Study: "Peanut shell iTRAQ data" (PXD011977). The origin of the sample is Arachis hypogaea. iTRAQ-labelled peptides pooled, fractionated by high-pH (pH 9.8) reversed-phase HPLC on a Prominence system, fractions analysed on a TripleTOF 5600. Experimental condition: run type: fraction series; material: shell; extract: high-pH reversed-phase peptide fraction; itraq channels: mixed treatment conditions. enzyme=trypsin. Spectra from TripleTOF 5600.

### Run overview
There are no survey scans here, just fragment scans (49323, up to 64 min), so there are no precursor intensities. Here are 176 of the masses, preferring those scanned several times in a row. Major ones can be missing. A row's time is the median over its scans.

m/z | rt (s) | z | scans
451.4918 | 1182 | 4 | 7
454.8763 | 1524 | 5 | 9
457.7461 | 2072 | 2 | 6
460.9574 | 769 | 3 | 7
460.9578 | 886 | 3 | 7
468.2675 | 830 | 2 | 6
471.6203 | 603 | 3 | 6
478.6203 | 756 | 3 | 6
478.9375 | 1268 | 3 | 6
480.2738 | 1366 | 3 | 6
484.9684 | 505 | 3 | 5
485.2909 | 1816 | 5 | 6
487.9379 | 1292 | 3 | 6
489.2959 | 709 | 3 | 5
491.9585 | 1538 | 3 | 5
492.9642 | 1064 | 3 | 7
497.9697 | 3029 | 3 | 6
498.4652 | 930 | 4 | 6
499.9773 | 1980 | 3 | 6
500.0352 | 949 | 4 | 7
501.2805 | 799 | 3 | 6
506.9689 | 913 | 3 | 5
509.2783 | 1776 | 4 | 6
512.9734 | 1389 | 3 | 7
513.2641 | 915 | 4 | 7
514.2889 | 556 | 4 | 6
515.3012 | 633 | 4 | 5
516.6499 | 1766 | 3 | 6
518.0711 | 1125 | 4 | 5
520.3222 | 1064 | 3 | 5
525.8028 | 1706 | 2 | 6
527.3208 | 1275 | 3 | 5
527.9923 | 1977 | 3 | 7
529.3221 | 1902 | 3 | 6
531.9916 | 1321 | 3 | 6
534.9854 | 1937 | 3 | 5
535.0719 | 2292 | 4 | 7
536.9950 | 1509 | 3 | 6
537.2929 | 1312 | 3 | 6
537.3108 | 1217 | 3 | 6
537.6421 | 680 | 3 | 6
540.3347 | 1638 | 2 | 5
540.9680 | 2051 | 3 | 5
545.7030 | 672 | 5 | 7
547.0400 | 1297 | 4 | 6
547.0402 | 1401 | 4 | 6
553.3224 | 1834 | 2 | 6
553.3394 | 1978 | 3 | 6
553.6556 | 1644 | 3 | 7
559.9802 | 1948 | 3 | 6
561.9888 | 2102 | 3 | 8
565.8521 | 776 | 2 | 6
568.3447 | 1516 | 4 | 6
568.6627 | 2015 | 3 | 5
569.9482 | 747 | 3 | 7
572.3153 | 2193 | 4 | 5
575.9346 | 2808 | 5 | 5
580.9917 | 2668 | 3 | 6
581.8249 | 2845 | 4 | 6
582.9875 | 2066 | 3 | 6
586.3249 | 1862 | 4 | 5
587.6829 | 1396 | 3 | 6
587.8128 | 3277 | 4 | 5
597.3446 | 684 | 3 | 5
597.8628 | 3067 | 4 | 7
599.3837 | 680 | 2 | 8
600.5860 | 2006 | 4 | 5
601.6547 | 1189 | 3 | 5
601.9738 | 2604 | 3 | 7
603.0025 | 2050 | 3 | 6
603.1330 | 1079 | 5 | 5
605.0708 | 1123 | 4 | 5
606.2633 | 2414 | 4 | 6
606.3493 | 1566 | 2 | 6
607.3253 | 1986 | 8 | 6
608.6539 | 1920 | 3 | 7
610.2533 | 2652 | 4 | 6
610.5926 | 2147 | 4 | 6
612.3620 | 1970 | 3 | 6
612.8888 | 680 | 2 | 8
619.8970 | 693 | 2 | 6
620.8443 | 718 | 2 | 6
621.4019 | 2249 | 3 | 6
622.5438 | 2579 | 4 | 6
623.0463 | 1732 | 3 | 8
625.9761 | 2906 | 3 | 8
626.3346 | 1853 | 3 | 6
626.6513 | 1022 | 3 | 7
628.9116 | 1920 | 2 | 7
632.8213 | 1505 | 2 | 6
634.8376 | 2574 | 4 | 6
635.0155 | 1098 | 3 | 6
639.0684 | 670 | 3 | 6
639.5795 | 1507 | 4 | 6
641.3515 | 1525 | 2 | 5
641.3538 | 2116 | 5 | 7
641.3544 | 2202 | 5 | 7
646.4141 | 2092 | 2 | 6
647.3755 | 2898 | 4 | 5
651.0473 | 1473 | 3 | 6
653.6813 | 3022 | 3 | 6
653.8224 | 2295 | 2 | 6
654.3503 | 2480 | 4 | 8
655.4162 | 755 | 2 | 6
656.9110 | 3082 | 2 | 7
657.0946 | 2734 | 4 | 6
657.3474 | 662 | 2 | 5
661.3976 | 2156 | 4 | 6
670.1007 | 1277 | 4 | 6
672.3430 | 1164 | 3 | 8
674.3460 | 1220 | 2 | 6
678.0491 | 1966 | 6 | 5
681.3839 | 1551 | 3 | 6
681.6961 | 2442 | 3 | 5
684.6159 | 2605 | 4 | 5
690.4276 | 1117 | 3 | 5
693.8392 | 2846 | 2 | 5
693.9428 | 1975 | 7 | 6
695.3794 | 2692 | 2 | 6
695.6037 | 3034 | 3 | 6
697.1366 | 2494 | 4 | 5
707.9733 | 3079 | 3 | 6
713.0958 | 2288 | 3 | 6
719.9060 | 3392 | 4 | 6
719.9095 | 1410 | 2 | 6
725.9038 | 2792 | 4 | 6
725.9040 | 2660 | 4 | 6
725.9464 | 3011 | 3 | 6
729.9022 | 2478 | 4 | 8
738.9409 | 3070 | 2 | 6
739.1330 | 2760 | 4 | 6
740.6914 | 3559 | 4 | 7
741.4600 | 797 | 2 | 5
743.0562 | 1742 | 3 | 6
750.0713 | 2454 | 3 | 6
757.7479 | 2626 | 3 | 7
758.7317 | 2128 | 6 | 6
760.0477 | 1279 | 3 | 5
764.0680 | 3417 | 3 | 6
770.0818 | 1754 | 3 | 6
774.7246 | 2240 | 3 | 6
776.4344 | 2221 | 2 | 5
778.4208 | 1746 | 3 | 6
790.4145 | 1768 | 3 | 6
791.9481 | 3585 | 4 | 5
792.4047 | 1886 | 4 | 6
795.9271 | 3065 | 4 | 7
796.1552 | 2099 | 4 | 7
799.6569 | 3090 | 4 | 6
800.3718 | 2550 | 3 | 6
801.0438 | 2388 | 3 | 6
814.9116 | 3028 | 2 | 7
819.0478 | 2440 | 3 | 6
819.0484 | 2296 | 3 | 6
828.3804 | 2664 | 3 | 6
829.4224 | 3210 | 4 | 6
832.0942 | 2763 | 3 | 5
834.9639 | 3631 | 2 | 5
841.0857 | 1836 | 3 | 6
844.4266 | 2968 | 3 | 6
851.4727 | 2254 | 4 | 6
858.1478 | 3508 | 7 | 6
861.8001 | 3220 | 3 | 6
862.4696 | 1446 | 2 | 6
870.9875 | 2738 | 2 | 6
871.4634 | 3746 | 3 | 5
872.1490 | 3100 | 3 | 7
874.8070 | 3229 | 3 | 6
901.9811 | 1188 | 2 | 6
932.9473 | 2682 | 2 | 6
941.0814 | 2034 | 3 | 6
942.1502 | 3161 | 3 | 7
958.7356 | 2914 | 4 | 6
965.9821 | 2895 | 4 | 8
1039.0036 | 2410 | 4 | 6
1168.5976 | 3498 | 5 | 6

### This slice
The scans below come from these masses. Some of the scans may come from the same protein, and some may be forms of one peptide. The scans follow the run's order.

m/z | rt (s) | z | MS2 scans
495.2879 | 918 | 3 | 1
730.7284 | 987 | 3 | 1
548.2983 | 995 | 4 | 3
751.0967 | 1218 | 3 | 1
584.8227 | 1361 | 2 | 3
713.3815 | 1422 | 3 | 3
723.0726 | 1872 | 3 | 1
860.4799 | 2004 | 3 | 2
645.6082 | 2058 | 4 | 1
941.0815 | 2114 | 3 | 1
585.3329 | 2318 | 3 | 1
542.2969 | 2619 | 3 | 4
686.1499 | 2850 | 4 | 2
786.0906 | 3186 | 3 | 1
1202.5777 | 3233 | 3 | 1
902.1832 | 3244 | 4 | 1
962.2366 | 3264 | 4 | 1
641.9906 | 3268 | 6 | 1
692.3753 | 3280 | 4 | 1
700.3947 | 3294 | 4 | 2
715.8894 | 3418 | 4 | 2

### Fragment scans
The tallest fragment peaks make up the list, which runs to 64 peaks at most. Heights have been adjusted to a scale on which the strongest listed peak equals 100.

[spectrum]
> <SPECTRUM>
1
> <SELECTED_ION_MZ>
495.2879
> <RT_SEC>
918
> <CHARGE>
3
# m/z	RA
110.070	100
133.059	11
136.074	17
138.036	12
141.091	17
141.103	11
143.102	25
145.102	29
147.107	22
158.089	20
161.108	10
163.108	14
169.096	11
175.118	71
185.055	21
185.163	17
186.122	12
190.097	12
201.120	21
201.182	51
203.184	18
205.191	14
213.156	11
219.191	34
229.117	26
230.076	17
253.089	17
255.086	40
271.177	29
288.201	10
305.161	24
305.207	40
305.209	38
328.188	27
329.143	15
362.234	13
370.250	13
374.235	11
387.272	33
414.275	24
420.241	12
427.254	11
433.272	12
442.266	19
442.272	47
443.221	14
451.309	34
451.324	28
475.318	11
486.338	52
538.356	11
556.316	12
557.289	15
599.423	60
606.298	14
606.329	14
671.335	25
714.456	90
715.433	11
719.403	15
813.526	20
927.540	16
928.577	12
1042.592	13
Assignment: (+304.21)-HNN(+0.98)VDIVVIR (more likely than not) / (+304.21)-HN(+0.98)NVDIVVIR (less likely)
The doubt is over which residue is modified.
Protein: Isopropylmalate dehydrogenase-like domain-containing protein (Ahy_Scaffold1g107188, A0A444WUX6)
Ions assigned for the first candidate: 110.070 H immonium | 175.118 y1 | 229.117 internal DI | 230.076 internal NN(+0.98) | 271.177 y2-NH3 | 288.201 y2 | 328.188 internal VDI | 329.143 internal NN(+0.98)V | 370.250 y3-NH3 | 387.272 y3 | 414.275 a1 | 427.254 internal VDIV | 442.272 b1 | 443.221 b5++ | 486.338 y4 | 556.316 b2 | 599.423 y5 | 671.335 b3 | 714.456 y6 | 813.526 y7 | 1042.592 y9

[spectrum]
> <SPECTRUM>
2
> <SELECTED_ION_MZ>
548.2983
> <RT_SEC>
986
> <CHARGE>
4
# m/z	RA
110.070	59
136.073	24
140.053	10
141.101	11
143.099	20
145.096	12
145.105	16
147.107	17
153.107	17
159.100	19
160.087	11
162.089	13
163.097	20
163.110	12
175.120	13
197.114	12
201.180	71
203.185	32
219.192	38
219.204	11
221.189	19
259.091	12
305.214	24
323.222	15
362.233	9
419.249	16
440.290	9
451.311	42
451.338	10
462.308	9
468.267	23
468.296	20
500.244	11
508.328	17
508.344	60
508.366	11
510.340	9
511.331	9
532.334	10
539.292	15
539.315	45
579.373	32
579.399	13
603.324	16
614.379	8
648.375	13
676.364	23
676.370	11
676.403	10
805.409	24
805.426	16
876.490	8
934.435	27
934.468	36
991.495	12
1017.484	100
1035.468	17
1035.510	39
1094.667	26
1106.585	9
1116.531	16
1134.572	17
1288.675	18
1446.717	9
Assignment: (+304.21)-YAHEETVATASFAGK(+304.21) (almost certain)
Protein: 4-hydroxy-3-methylbut-2-enyl diphosphate reductase (Ahy_B03g068148, A0A445A8U5)
Ions assigned: 110.070 H immonium | 136.073 Y immonium | 259.091 internal EE | 305.214 whole tag | 451.311 y1 | 468.267 b1 | 508.344 y2 | 539.315 b2 | 579.373 y3 | 648.375 a3 | 676.370 b3 | 805.409 b4 | 934.468 b5 | 1017.484 b6-H2O | 1035.510 b6 | 1134.572 b7 | 1446.717 b11-H2O

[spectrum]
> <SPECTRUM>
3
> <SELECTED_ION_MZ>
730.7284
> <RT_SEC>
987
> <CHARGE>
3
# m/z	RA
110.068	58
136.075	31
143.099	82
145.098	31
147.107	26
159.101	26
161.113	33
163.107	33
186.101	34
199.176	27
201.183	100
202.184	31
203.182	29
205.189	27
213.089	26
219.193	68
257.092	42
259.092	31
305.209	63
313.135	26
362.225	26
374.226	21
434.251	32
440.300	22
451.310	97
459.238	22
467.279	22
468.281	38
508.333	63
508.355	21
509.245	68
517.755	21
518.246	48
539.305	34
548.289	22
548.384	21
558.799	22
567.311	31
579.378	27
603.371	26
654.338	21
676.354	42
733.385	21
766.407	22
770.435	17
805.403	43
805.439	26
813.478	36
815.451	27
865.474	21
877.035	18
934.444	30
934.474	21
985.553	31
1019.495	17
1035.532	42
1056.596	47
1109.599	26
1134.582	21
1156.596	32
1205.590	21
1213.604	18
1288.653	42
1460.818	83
Same neutral mass as scan 2, at another charge and at about the same time. Recurring here: scan 2's b2, b3, b4, b7, y1, y2 and y3.
Assignment: (+304.21)-YAHEETVATASFAGK(+304.21) (almost certain)
Protein: 4-hydroxy-3-methylbut-2-enyl diphosphate reductase (Ahy_B03g068148, A0A445A8U5)
Ions assigned: 110.068 H immonium | 136.075 Y immonium | 305.209 whole tag | 434.251 y6-NH3++ | 451.310 y1 | 468.281 b1 | 508.333 y2 | 509.245 b6-H2O++ | 518.246 b6++ | 539.305 b2 | 579.378 y3 | 676.354 b3 | 805.403 b4 | 813.478 y5 | 934.444 b5 | 985.553 y7 | 1056.596 y8 | 1134.582 b7 | 1205.590 b8 | 1288.653 b9-H2O

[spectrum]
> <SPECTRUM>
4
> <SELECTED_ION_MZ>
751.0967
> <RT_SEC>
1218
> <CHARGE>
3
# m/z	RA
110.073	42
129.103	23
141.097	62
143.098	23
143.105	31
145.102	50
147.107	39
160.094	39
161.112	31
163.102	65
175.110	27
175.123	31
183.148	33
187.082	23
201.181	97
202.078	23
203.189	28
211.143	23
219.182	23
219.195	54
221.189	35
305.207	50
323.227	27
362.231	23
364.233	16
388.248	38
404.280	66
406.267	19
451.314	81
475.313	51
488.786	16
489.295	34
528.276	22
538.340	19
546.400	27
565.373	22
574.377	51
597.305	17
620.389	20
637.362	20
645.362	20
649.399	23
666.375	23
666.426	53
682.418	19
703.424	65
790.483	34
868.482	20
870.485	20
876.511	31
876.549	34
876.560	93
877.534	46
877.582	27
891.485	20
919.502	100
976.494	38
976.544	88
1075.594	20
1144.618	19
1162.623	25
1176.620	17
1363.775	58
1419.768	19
Assignment: (+304.21)-VAVESEGVSNVPLTNK(+304.21) (almost certain)
Protein: Protein kinase domain-containing protein (Ahy_A07g035820, A0A445CEJ0)
Ions assigned: 404.280 b1 | 451.314 y1 | 475.313 b2 | 546.400 a3 | 574.377 b3 | 703.424 b4 | 876.549 y5 | 919.502 b6 | 976.544 b7 | 1075.594 b8 | 1144.618 b9-H2O | 1162.623 b9

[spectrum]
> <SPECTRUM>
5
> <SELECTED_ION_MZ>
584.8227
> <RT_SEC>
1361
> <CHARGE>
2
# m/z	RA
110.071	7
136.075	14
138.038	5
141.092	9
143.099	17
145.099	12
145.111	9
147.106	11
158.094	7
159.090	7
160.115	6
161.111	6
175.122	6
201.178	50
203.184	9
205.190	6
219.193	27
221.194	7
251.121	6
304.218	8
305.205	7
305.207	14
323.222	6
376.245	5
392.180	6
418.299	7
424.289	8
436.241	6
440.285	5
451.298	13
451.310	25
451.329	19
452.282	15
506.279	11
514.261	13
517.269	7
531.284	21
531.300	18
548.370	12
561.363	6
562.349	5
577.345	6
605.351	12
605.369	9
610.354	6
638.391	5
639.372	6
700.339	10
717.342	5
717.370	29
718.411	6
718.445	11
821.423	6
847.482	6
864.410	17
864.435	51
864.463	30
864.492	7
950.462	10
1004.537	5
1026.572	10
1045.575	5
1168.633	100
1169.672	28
Assignment: (+304.21)-FWPTTGR (about even)
Protein: Glycine cleavage system P protein (Ahy_B06g085827, A0A444YVR3), if the peptide is right
Ions assigned: 158.094 y1-NH3 | 159.090 W immonium | 175.122 y1 | 424.289 a1 | 452.282 b1 | 514.261 y5-NH3 | 531.284 y5 | 610.354 a2 | 700.339 y6-NH3 | 717.370 y6

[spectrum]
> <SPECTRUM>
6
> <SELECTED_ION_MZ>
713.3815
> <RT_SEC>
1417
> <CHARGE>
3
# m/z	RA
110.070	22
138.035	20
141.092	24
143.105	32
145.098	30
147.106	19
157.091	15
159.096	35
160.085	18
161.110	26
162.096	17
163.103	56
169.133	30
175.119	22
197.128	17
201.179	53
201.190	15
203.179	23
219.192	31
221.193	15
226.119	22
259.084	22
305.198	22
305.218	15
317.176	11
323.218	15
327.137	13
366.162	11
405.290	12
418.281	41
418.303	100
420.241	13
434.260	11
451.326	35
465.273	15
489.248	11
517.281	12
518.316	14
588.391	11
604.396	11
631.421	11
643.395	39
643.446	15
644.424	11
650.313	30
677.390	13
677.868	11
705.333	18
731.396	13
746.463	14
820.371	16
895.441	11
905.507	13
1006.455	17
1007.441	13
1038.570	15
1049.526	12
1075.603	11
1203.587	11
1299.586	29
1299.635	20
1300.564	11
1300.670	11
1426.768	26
Assignment: (+304.21)-IPQPVPPVADDC(+57.02)EQLR (highly likely)
Protein: Annexin (Ahy_A07g035392, A0A445CDT0)
Ions assigned: 175.119 y1 | 418.303 b1 | 643.395 b3 | 650.313 y11++ | 705.333 y5 | 820.371 y6 | 1299.586 y11

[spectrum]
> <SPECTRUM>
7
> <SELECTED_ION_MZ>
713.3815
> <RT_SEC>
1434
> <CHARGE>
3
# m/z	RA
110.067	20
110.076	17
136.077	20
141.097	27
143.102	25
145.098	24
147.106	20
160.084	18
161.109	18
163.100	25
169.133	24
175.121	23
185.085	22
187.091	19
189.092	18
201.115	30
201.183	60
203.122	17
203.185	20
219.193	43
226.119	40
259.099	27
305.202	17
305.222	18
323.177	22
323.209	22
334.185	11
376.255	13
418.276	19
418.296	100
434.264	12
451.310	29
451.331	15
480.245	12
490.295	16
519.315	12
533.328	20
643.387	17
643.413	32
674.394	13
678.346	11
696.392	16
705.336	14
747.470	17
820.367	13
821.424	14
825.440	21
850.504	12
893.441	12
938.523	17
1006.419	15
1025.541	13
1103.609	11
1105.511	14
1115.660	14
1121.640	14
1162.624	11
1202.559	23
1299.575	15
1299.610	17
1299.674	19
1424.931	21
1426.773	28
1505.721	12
The same precursor as scan 6 and at about the same time. The peaks in common include that scan's b1, y1, y5, y6 and y11.
Assignment: (+304.21)-IPQPVPPVADDC(+57.02)EQLR (almost certain)
Protein: Annexin (Ahy_A07g035392, A0A445CDT0)
Ions assigned: 175.121 y1 | 418.296 b1 | 643.413 b3 | 705.336 y5 | 820.367 y6 | 1006.419 y8 | 1105.511 y9 | 1115.660 b8-NH3 | 1202.559 y10 | 1299.610 y11

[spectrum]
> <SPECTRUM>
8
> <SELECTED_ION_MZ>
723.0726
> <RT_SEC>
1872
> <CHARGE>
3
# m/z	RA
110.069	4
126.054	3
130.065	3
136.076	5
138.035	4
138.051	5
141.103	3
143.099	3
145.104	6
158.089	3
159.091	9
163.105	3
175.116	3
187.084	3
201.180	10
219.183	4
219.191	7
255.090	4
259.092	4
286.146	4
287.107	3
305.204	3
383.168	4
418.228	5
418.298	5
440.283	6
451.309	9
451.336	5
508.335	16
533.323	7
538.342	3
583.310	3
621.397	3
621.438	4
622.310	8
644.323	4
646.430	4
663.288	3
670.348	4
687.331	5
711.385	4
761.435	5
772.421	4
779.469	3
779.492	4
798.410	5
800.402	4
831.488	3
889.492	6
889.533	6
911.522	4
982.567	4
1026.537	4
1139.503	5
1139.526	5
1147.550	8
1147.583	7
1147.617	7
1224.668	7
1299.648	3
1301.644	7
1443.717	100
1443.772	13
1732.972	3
Assignment: (+304.21)-IDIDQEEIQGTLGK(+304.21) (almost certain)
Protein: Thioredoxin domain-containing protein (Ahy_A03g010376, A0A445DM43)
Ions assigned: 418.298 b1 | 451.309 y1 | 508.335 y2 | 533.323 b2 | 761.435 b4 | 779.492 y5 | 889.492 b5 | 889.533 y6-H2O | 1147.583 b7

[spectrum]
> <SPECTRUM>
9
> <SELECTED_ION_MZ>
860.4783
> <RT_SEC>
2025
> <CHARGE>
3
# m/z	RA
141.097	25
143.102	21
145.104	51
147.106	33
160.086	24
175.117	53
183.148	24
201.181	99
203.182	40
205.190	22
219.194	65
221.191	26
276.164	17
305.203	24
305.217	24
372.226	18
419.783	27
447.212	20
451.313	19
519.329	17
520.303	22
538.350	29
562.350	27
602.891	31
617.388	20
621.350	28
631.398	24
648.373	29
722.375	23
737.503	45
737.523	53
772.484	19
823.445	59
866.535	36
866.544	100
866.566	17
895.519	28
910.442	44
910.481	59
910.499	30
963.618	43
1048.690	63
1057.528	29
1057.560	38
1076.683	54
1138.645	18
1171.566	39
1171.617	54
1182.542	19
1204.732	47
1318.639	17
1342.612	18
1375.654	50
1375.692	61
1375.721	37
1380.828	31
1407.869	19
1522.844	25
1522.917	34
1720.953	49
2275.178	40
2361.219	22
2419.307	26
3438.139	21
Assignment: (+304.21)-K(+304.21)EPIQGFNFSTTTMLTR (almost certain)
Protein: Glucose-6-phosphate isomerase (Ahy_B10g105390, A0A444X813)
Ions assigned: 175.117 y1 | 276.164 y2 | 372.226 y3-NH3 | 602.891 b5++ | 621.350 y5 | 631.398 b6++ | 722.375 y6 | 737.523 b1 | 823.445 y7 | 866.566 b2 | 910.481 y8 | 963.618 b3 | 1048.690 a4 | 1057.528 y9 | 1076.683 b4 | 1171.566 y10 | 1204.732 b5 | 1318.639 y11 | 1375.654 y12

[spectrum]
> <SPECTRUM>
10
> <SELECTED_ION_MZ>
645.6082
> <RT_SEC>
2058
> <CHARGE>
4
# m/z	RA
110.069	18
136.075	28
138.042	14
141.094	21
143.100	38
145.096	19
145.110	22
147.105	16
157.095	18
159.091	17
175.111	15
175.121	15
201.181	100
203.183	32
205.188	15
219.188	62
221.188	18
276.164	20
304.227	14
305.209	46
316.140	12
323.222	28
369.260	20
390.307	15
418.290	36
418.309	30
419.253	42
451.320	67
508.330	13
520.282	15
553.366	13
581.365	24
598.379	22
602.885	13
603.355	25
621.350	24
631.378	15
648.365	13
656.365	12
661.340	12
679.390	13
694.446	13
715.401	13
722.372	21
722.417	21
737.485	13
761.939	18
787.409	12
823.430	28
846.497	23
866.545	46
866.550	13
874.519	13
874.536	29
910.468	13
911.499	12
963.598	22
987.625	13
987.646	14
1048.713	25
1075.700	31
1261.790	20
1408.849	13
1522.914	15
Same neutral mass as scan 9, at another charge. Shared peaks include scan 9's b2, b3, b5++, y1, y2, y5, y7 and y8.
Assignment: (+304.21)-K(+304.21)EPIQGFNFSTTTMLTR (almost certain)
Protein: Glucose-6-phosphate isomerase (Ahy_B10g105390, A0A444X813)
Ions assigned: 175.121 y1 | 276.164 y2 | 369.260 b1++ | 520.282 y4 | 602.885 b5++ | 621.350 y5 | 631.378 b6++ | 761.939 b8++ | 823.430 y7 | 866.550 b2 | 910.468 y8 | 963.598 b3 | 1261.790 b6 | 1408.849 b7

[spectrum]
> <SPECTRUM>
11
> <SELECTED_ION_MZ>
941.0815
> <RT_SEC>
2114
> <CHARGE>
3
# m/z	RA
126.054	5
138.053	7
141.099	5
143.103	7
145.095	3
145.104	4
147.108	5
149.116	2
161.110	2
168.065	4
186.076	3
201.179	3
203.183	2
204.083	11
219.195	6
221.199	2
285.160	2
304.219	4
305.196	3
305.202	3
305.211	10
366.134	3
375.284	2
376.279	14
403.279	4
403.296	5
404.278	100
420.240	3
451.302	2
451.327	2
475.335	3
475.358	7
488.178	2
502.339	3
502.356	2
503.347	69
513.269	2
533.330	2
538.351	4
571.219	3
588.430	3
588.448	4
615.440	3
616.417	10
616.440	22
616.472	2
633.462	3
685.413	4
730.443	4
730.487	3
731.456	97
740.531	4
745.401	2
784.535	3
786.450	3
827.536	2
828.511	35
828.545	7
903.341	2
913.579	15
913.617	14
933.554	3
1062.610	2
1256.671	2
Assignment: no confident match

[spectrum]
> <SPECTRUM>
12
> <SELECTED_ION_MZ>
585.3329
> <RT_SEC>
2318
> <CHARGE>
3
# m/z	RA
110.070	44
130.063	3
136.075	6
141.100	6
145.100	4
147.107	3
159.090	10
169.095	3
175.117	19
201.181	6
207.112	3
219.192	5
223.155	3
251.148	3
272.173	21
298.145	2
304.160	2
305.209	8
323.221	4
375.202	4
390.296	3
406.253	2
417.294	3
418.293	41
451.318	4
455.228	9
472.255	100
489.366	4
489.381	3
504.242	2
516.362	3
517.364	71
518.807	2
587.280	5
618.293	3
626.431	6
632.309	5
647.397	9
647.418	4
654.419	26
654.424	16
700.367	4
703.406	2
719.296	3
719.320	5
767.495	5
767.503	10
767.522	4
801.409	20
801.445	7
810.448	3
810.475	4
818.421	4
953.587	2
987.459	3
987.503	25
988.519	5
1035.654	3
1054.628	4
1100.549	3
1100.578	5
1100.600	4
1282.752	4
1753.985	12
Assignment: (+304.21)-LVHLWTLDPAER (almost certain)
Protein: Annexin (Ahy_A07g035392, A0A445CDT0)
Ions assigned: 110.070 H immonium | 159.090 W immonium | 169.095 internal PA | 175.117 y1 | 223.155 internal HL-CO | 251.148 internal HL | 304.160 y2 | 375.202 y3 | 390.296 a1 | 418.293 b1 | 455.228 y4-NH3 | 472.255 y4 | 489.366 a2 | 517.364 b2 | 518.807 b6-H2O++ | 587.280 y5 | 626.431 a3 | 654.424 b3 | 700.367 y6 | 767.503 b4 | 801.409 y7 | 953.587 b5 | 987.503 y8 | 1054.628 b6 | 1100.578 y9 | 1282.752 b8 | 1753.985 prec

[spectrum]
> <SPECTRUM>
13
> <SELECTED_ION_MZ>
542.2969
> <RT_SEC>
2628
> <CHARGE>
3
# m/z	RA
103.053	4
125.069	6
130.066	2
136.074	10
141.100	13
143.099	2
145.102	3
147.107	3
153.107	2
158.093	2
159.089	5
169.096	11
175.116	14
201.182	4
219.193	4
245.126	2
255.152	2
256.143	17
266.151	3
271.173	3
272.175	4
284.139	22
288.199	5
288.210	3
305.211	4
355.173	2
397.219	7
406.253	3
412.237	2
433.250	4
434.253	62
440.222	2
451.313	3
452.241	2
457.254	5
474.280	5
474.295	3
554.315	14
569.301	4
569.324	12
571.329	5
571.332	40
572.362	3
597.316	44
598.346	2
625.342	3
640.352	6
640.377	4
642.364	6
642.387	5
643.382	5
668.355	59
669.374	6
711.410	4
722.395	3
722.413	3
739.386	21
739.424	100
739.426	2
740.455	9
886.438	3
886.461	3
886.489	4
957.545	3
Assignment: (+304.21)-EYAAFPAPWLR (almost certain)
Protein: Glycine cleavage system P protein (Ahy_B06g085827, A0A444YVR3)
Ions assigned: 136.074 Y immonium | 141.100 internal PA-CO | 158.093 y1-NH3 | 159.089 W immonium | 169.096 internal PA | 175.116 y1 | 245.126 internal FP | 256.143 internal PW-CO | 266.151 internal PAP | 271.173 y2-NH3 | 284.139 internal PW | 288.199 y2 | 305.211 whole tag | 355.173 internal APW | 397.219 internal PWL | 406.253 a1 | 434.253 b1 | 457.254 y3-NH3 | 474.280 y3 | 554.315 y4-NH3 | 569.324 a2 | 571.332 y4 | 597.316 b2 | 625.342 y5-NH3 | 640.352 a3 | 642.364 y5 | 668.355 b3 | 722.395 y6-NH3 | 739.386 b4 | 739.426 y6 | 886.461 b5 | 886.489 y7 | 957.545 y8

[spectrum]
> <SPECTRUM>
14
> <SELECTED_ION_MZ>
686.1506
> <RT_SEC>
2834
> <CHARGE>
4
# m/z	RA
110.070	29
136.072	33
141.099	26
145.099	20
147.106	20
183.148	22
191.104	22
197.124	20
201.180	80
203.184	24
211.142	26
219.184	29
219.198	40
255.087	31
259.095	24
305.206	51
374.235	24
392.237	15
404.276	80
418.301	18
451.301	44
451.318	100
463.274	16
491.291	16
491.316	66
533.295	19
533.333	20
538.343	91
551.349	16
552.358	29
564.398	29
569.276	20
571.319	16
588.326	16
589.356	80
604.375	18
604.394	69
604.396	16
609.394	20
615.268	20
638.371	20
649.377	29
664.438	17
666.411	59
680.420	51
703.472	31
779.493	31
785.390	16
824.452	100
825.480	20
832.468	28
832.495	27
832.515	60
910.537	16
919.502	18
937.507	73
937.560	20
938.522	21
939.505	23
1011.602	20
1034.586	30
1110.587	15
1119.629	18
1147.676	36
Assignment: no reliable match

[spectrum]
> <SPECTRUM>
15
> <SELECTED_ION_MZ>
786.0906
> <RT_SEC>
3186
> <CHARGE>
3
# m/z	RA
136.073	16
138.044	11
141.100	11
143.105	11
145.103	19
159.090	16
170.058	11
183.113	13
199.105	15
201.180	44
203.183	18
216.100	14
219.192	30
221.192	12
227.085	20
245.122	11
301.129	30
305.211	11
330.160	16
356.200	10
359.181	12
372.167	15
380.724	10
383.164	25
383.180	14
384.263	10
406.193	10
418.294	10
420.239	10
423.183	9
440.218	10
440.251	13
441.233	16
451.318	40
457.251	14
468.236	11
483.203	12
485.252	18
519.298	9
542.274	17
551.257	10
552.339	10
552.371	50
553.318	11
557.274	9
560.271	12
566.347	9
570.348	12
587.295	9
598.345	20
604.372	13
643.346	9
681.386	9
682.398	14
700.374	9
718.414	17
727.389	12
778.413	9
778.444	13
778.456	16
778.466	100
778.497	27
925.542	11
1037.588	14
Assignment: WGGALLELSQFQTFPETK(+304.21) (almost certain)
Protein: Mitochondrial import receptor subunit TOM20 (Ahy_B10g106081, A0A444X9R9)
Ions assigned: 159.090 W immonium | 301.129 b3 | 372.167 b4 | 380.724 y4-H2O++ | 451.318 y1 | 485.252 b5 | 552.371 y2 | 598.345 b6 | 727.389 b7 | 778.466 y4 | 925.542 y5

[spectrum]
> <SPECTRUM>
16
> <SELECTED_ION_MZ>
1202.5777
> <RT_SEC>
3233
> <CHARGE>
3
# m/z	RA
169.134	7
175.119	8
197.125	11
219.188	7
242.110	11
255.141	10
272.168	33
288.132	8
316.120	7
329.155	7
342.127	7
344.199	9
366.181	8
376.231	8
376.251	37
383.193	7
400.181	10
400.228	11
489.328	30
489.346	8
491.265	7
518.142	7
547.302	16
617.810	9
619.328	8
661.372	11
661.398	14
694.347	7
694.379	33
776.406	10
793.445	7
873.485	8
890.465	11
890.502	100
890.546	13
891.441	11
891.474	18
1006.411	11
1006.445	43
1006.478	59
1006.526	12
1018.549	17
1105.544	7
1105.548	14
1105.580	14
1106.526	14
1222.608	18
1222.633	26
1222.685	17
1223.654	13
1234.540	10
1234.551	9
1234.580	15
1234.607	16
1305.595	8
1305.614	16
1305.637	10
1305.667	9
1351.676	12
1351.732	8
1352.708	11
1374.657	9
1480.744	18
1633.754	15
Assignment: (+304.21)-AIGDDDDVEASSATLMETEEGFQPVFFQPR (almost certain)
Protein: Splicing factor 3B subunit (Ahy_A09g041801, A0A445BDU9)
Ions assigned: 175.119 y1 | 255.141 y2-NH3 | 272.168 y2 | 344.199 internal PVF | 376.251 b1 | 400.228 y3 | 489.328 b2 | 491.265 internal PVFF | 547.302 y4 | 619.328 internal PVFFQ | 661.372 b4 | 694.379 y5 | 776.406 b5 | 793.445 y6 | 890.502 y7 | 891.441 b6 | 1006.478 b7 | 1018.549 y8 | 1105.544 b8 | 1222.633 y10 | 1234.580 b9 | 1305.614 b10 | 1351.676 y11 | 1374.657 b11-H2O | 1480.744 y12 | 1633.754 b14-H2O

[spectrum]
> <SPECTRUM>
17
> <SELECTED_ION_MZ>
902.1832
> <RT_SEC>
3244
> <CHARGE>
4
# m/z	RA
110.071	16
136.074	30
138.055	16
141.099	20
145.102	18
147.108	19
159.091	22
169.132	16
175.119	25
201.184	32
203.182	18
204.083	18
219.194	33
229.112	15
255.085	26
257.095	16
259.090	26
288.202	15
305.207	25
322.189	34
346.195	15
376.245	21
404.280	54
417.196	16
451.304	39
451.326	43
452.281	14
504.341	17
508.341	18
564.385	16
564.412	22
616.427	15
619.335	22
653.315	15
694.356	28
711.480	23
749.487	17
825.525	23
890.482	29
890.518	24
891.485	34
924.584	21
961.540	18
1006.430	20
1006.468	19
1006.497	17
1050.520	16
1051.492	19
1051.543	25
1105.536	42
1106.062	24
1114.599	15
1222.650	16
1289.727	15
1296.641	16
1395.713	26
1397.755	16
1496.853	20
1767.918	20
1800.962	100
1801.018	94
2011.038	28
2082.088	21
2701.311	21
The same neutral mass as scan 16, at another charge and at about the same time. The peaks in common include scan 16's b1, b7, b8, y1, y7 and y10.
Assignment: (+304.21)-AIGDDDDVEASSATLMETEEGFQPVFFQPR (about even)
Protein: Splicing factor 3B subunit (Ahy_A09g041801, A0A445BDU9), if the peptide is right
Ions assigned: 175.119 y1 | 376.245 b1 | 694.356 y5 | 890.482 y7 | 1006.468 b7 | 1105.536 b8 | 1222.650 y10

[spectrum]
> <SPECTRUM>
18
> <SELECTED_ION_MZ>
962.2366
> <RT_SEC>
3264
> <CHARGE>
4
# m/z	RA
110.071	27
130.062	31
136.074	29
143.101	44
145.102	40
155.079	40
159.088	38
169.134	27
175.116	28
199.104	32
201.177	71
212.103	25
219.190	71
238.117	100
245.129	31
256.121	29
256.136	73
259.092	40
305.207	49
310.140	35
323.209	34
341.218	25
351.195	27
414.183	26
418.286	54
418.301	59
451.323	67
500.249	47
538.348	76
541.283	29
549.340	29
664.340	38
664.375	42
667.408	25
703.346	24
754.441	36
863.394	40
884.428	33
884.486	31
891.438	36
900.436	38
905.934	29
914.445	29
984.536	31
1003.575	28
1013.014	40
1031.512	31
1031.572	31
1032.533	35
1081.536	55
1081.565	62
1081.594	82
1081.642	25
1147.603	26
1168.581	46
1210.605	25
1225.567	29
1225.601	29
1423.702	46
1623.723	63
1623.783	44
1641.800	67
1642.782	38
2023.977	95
Assignment: (+304.21)-LMDYGFHGPTMSWPVPGTLMIEPTESESK(+304.21) (almost certain)
Protein: Glycine cleavage system P protein (Ahy_B06g085827, A0A444YVR3)
Ions assigned: 110.071 H immonium | 136.074 Y immonium | 418.301 b1 | 451.323 y1 | 538.348 y2 | 541.283 y7++ | 549.340 b2 | 664.375 b3 | 703.346 b10-H2O++ | 914.445 b13++ | 1031.512 b6 | 1081.565 y7 | 1168.581 b7 | 1210.605 y8 | 1225.601 b8 | 1423.702 b10 | 1623.783 b12-H2O | 1641.800 b12 | 2023.977 b15

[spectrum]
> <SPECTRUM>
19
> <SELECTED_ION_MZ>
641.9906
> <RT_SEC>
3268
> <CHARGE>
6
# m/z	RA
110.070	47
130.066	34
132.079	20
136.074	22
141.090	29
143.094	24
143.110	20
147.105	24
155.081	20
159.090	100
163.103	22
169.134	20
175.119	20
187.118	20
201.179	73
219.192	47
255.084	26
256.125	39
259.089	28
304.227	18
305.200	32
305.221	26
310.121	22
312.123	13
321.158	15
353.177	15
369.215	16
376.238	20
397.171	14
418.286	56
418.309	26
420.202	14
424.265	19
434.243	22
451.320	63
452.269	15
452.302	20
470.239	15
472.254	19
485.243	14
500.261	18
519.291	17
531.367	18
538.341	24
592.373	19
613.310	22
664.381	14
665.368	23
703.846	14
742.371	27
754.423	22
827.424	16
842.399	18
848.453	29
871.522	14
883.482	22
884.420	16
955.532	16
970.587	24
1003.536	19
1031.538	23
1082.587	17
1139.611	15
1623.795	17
Assignment: (+304.21)-LMDYGFHGPTMSWPVPGTLMIEPTESESK(+304.21) as its M+1 isotope (about even)
Protein: Glycine cleavage system P protein (Ahy_B06g085827, A0A444YVR3), if the peptide is right
Ions assigned: 110.070 H immonium | 136.074 Y immonium | 159.090 W immonium | 369.215 internal PGTL | 451.320 y1 | 470.239 internal SWPV | 538.341 y2 | 613.310 b8++ | 754.423 y4 | 827.424 b4 | 883.482 y5

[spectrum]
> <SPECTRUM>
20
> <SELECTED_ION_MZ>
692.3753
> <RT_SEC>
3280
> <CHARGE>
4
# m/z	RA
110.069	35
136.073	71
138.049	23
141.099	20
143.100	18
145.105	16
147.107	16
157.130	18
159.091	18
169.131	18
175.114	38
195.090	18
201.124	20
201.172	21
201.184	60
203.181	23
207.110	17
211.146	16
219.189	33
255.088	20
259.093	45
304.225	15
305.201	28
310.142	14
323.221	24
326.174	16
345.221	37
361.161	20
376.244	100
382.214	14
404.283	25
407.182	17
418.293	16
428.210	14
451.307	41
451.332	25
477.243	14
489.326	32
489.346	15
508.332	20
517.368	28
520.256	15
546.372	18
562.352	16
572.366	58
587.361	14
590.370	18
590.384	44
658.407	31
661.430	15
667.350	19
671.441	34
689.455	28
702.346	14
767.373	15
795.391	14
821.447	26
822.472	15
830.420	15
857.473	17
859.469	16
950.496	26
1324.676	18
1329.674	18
Assignment: (+304.21)-AITVFSPDGHLFQVEYALEAVR (highly likely)
Protein: Proteasome subunit alpha type (Ahy_A01g003955, A0A445EUM0)
Ions assigned: 110.069 H immonium | 136.073 Y immonium | 345.221 y3 | 376.244 b1 | 489.326 b2 | 572.366 b3-H2O | 587.361 y5 | 590.384 b3 | 671.441 b4-H2O | 689.455 b4 | 821.447 y7 | 859.469 b13++ | 950.496 y8 | 1324.676 y11

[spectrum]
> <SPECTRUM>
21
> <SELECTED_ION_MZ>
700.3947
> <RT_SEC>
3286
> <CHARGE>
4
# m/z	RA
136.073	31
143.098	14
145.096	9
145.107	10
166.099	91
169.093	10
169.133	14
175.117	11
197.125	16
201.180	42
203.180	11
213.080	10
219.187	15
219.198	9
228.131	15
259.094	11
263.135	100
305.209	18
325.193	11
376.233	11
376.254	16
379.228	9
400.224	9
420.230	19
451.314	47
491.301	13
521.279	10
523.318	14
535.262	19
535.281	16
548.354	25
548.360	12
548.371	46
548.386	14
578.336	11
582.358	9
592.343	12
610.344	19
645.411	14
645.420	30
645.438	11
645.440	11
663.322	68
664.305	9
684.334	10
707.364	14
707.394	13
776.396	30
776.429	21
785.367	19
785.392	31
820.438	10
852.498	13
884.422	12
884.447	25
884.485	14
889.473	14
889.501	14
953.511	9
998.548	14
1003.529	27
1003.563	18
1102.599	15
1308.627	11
Assignment: (+304.21)-AFSLETPLPAPVQLFDGYPK(+304.21) (highly likely)
Protein: Protein kinase domain-containing protein (Ahy_A07g035820, A0A445CEJ0)
Ions assigned: 136.073 Y immonium | 305.209 whole tag | 376.254 b1 | 451.314 y1 | 523.318 b2 | 548.371 y2 | 582.358 a3 | 592.343 b3-H2O | 610.344 b3 | 953.511 b6
Probably co-isolated: (+304.21)-DDQILNVLVTYTASSR [z=3] - 175.117 y1 | 535.262 b2 | 663.322 b3 | 884.447 y8 | 1003.529 b6 | 1102.599 b7

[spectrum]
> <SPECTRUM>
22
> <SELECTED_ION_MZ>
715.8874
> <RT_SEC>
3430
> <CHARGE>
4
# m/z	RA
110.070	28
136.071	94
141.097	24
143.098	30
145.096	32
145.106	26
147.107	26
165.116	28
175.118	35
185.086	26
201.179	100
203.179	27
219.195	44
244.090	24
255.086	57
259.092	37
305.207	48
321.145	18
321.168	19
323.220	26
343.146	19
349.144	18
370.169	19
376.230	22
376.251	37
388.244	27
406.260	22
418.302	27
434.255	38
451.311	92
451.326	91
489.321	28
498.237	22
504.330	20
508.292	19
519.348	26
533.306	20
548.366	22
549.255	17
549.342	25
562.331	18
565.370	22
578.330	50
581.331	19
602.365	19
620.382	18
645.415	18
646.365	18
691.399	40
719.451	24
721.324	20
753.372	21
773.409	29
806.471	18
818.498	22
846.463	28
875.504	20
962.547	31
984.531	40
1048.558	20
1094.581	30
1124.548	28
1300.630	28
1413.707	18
Assignment: no peptide assigned

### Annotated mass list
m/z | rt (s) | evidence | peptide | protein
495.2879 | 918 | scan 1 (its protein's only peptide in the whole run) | (+304.21)-HNN(+0.98)VDIVVIR (site uncertain) | Isopropylmalate dehydrogenase-like domain-containing protein (A0A444WUX6) (rests on one peptide)
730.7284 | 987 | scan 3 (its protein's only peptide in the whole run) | (+304.21)-YAHEETVATASFAGK(+304.21) | 4-hydroxy-3-methylbut-2-enyl diphosphate reductase (A0A445A8U5) (rests on one peptide)
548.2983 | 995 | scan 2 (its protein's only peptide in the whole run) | (+304.21)-YAHEETVATASFAGK(+304.21) | 4-hydroxy-3-methylbut-2-enyl diphosphate reductase (A0A445A8U5) (rests on one peptide)
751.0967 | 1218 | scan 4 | (+304.21)-VAVESEGVSNVPLTNK(+304.21) | Protein kinase domain-containing protein (A0A445CEJ0)
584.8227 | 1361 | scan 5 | (+304.21)-FWPTTGR (only a guess) | Glycine cleavage system P protein (A0A444YVR3), if the peptide is right
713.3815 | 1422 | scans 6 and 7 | (+304.21)-IPQPVPPVADDC(+57.02)EQLR | Annexin (A0A445CDT0)
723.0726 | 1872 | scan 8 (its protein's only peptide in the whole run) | (+304.21)-IDIDQEEIQGTLGK(+304.21) | Thioredoxin domain-containing protein (A0A445DM43) (rests on one peptide)
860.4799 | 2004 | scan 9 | (+304.21)-K(+304.21)EPIQGFNFSTTTMLTR | Glucose-6-phosphate isomerase (A0A444X813)
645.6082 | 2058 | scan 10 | (+304.21)-K(+304.21)EPIQGFNFSTTTMLTR | Glucose-6-phosphate isomerase (A0A444X813)
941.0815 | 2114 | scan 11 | unassigned | -
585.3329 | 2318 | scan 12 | (+304.21)-LVHLWTLDPAER | Annexin (A0A445CDT0)
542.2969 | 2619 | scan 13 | (+304.21)-EYAAFPAPWLR | Glycine cleavage system P protein (A0A444YVR3)
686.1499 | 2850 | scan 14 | unassigned | -
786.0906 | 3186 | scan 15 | WGGALLELSQFQTFPETK(+304.21) | Mitochondrial import receptor subunit TOM20 (A0A444X9R9)
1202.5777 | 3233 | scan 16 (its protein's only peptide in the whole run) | (+304.21)-AIGDDDDVEASSATLMETEEGFQPVFFQPR | Splicing factor 3B subunit (A0A445BDU9) (rests on one peptide)
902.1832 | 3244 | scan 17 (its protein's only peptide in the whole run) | (+304.21)-AIGDDDDVEASSATLMETEEGFQPVFFQPR (uncertain) | Splicing factor 3B subunit (A0A445BDU9), if the peptide is right (rests on one peptide)
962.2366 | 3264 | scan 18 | (+304.21)-LMDYGFHGPTMSWPVPGTLMIEPTESESK(+304.21) | Glycine cleavage system P protein (A0A444YVR3)
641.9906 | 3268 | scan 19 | (+304.21)-LMDYGFHGPTMSWPVPGTLMIEPTESESK(+304.21) as its M+1 isotope (uncertain) | Glycine cleavage system P protein (A0A444YVR3), if the peptide is right
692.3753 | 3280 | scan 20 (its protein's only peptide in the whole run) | (+304.21)-AITVFSPDGHLFQVEYALEAVR | Proteasome subunit alpha type (A0A445EUM0) (rests on one peptide)
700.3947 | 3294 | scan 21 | (+304.21)-AFSLETPLPAPVQLFDGYPK(+304.21) | Protein kinase domain-containing protein (A0A445CEJ0)
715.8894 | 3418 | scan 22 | unassigned | -

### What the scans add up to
- Scans 4 and 21: 2 peptides of Protein kinase domain-containing protein (Ahy_A07g035820, A0A445CEJ0). These scans cover residues 338-353 and 460-479 of its 1230 residues.
- Scans 6, 7 and 12: 2 peptides of Annexin (Ahy_A07g035392, A0A445CDT0). These scans cover residues 6-21 and 76-87 of its 370 residues.
- Scans 13 and 18: 2 peptides of Glycine cleavage system P protein (Ahy_B06g085827, A0A444YVR3). These scans cover residues 910-938 and 992-1002 of its 1041 residues. Scans 5 and 19 may belong here too.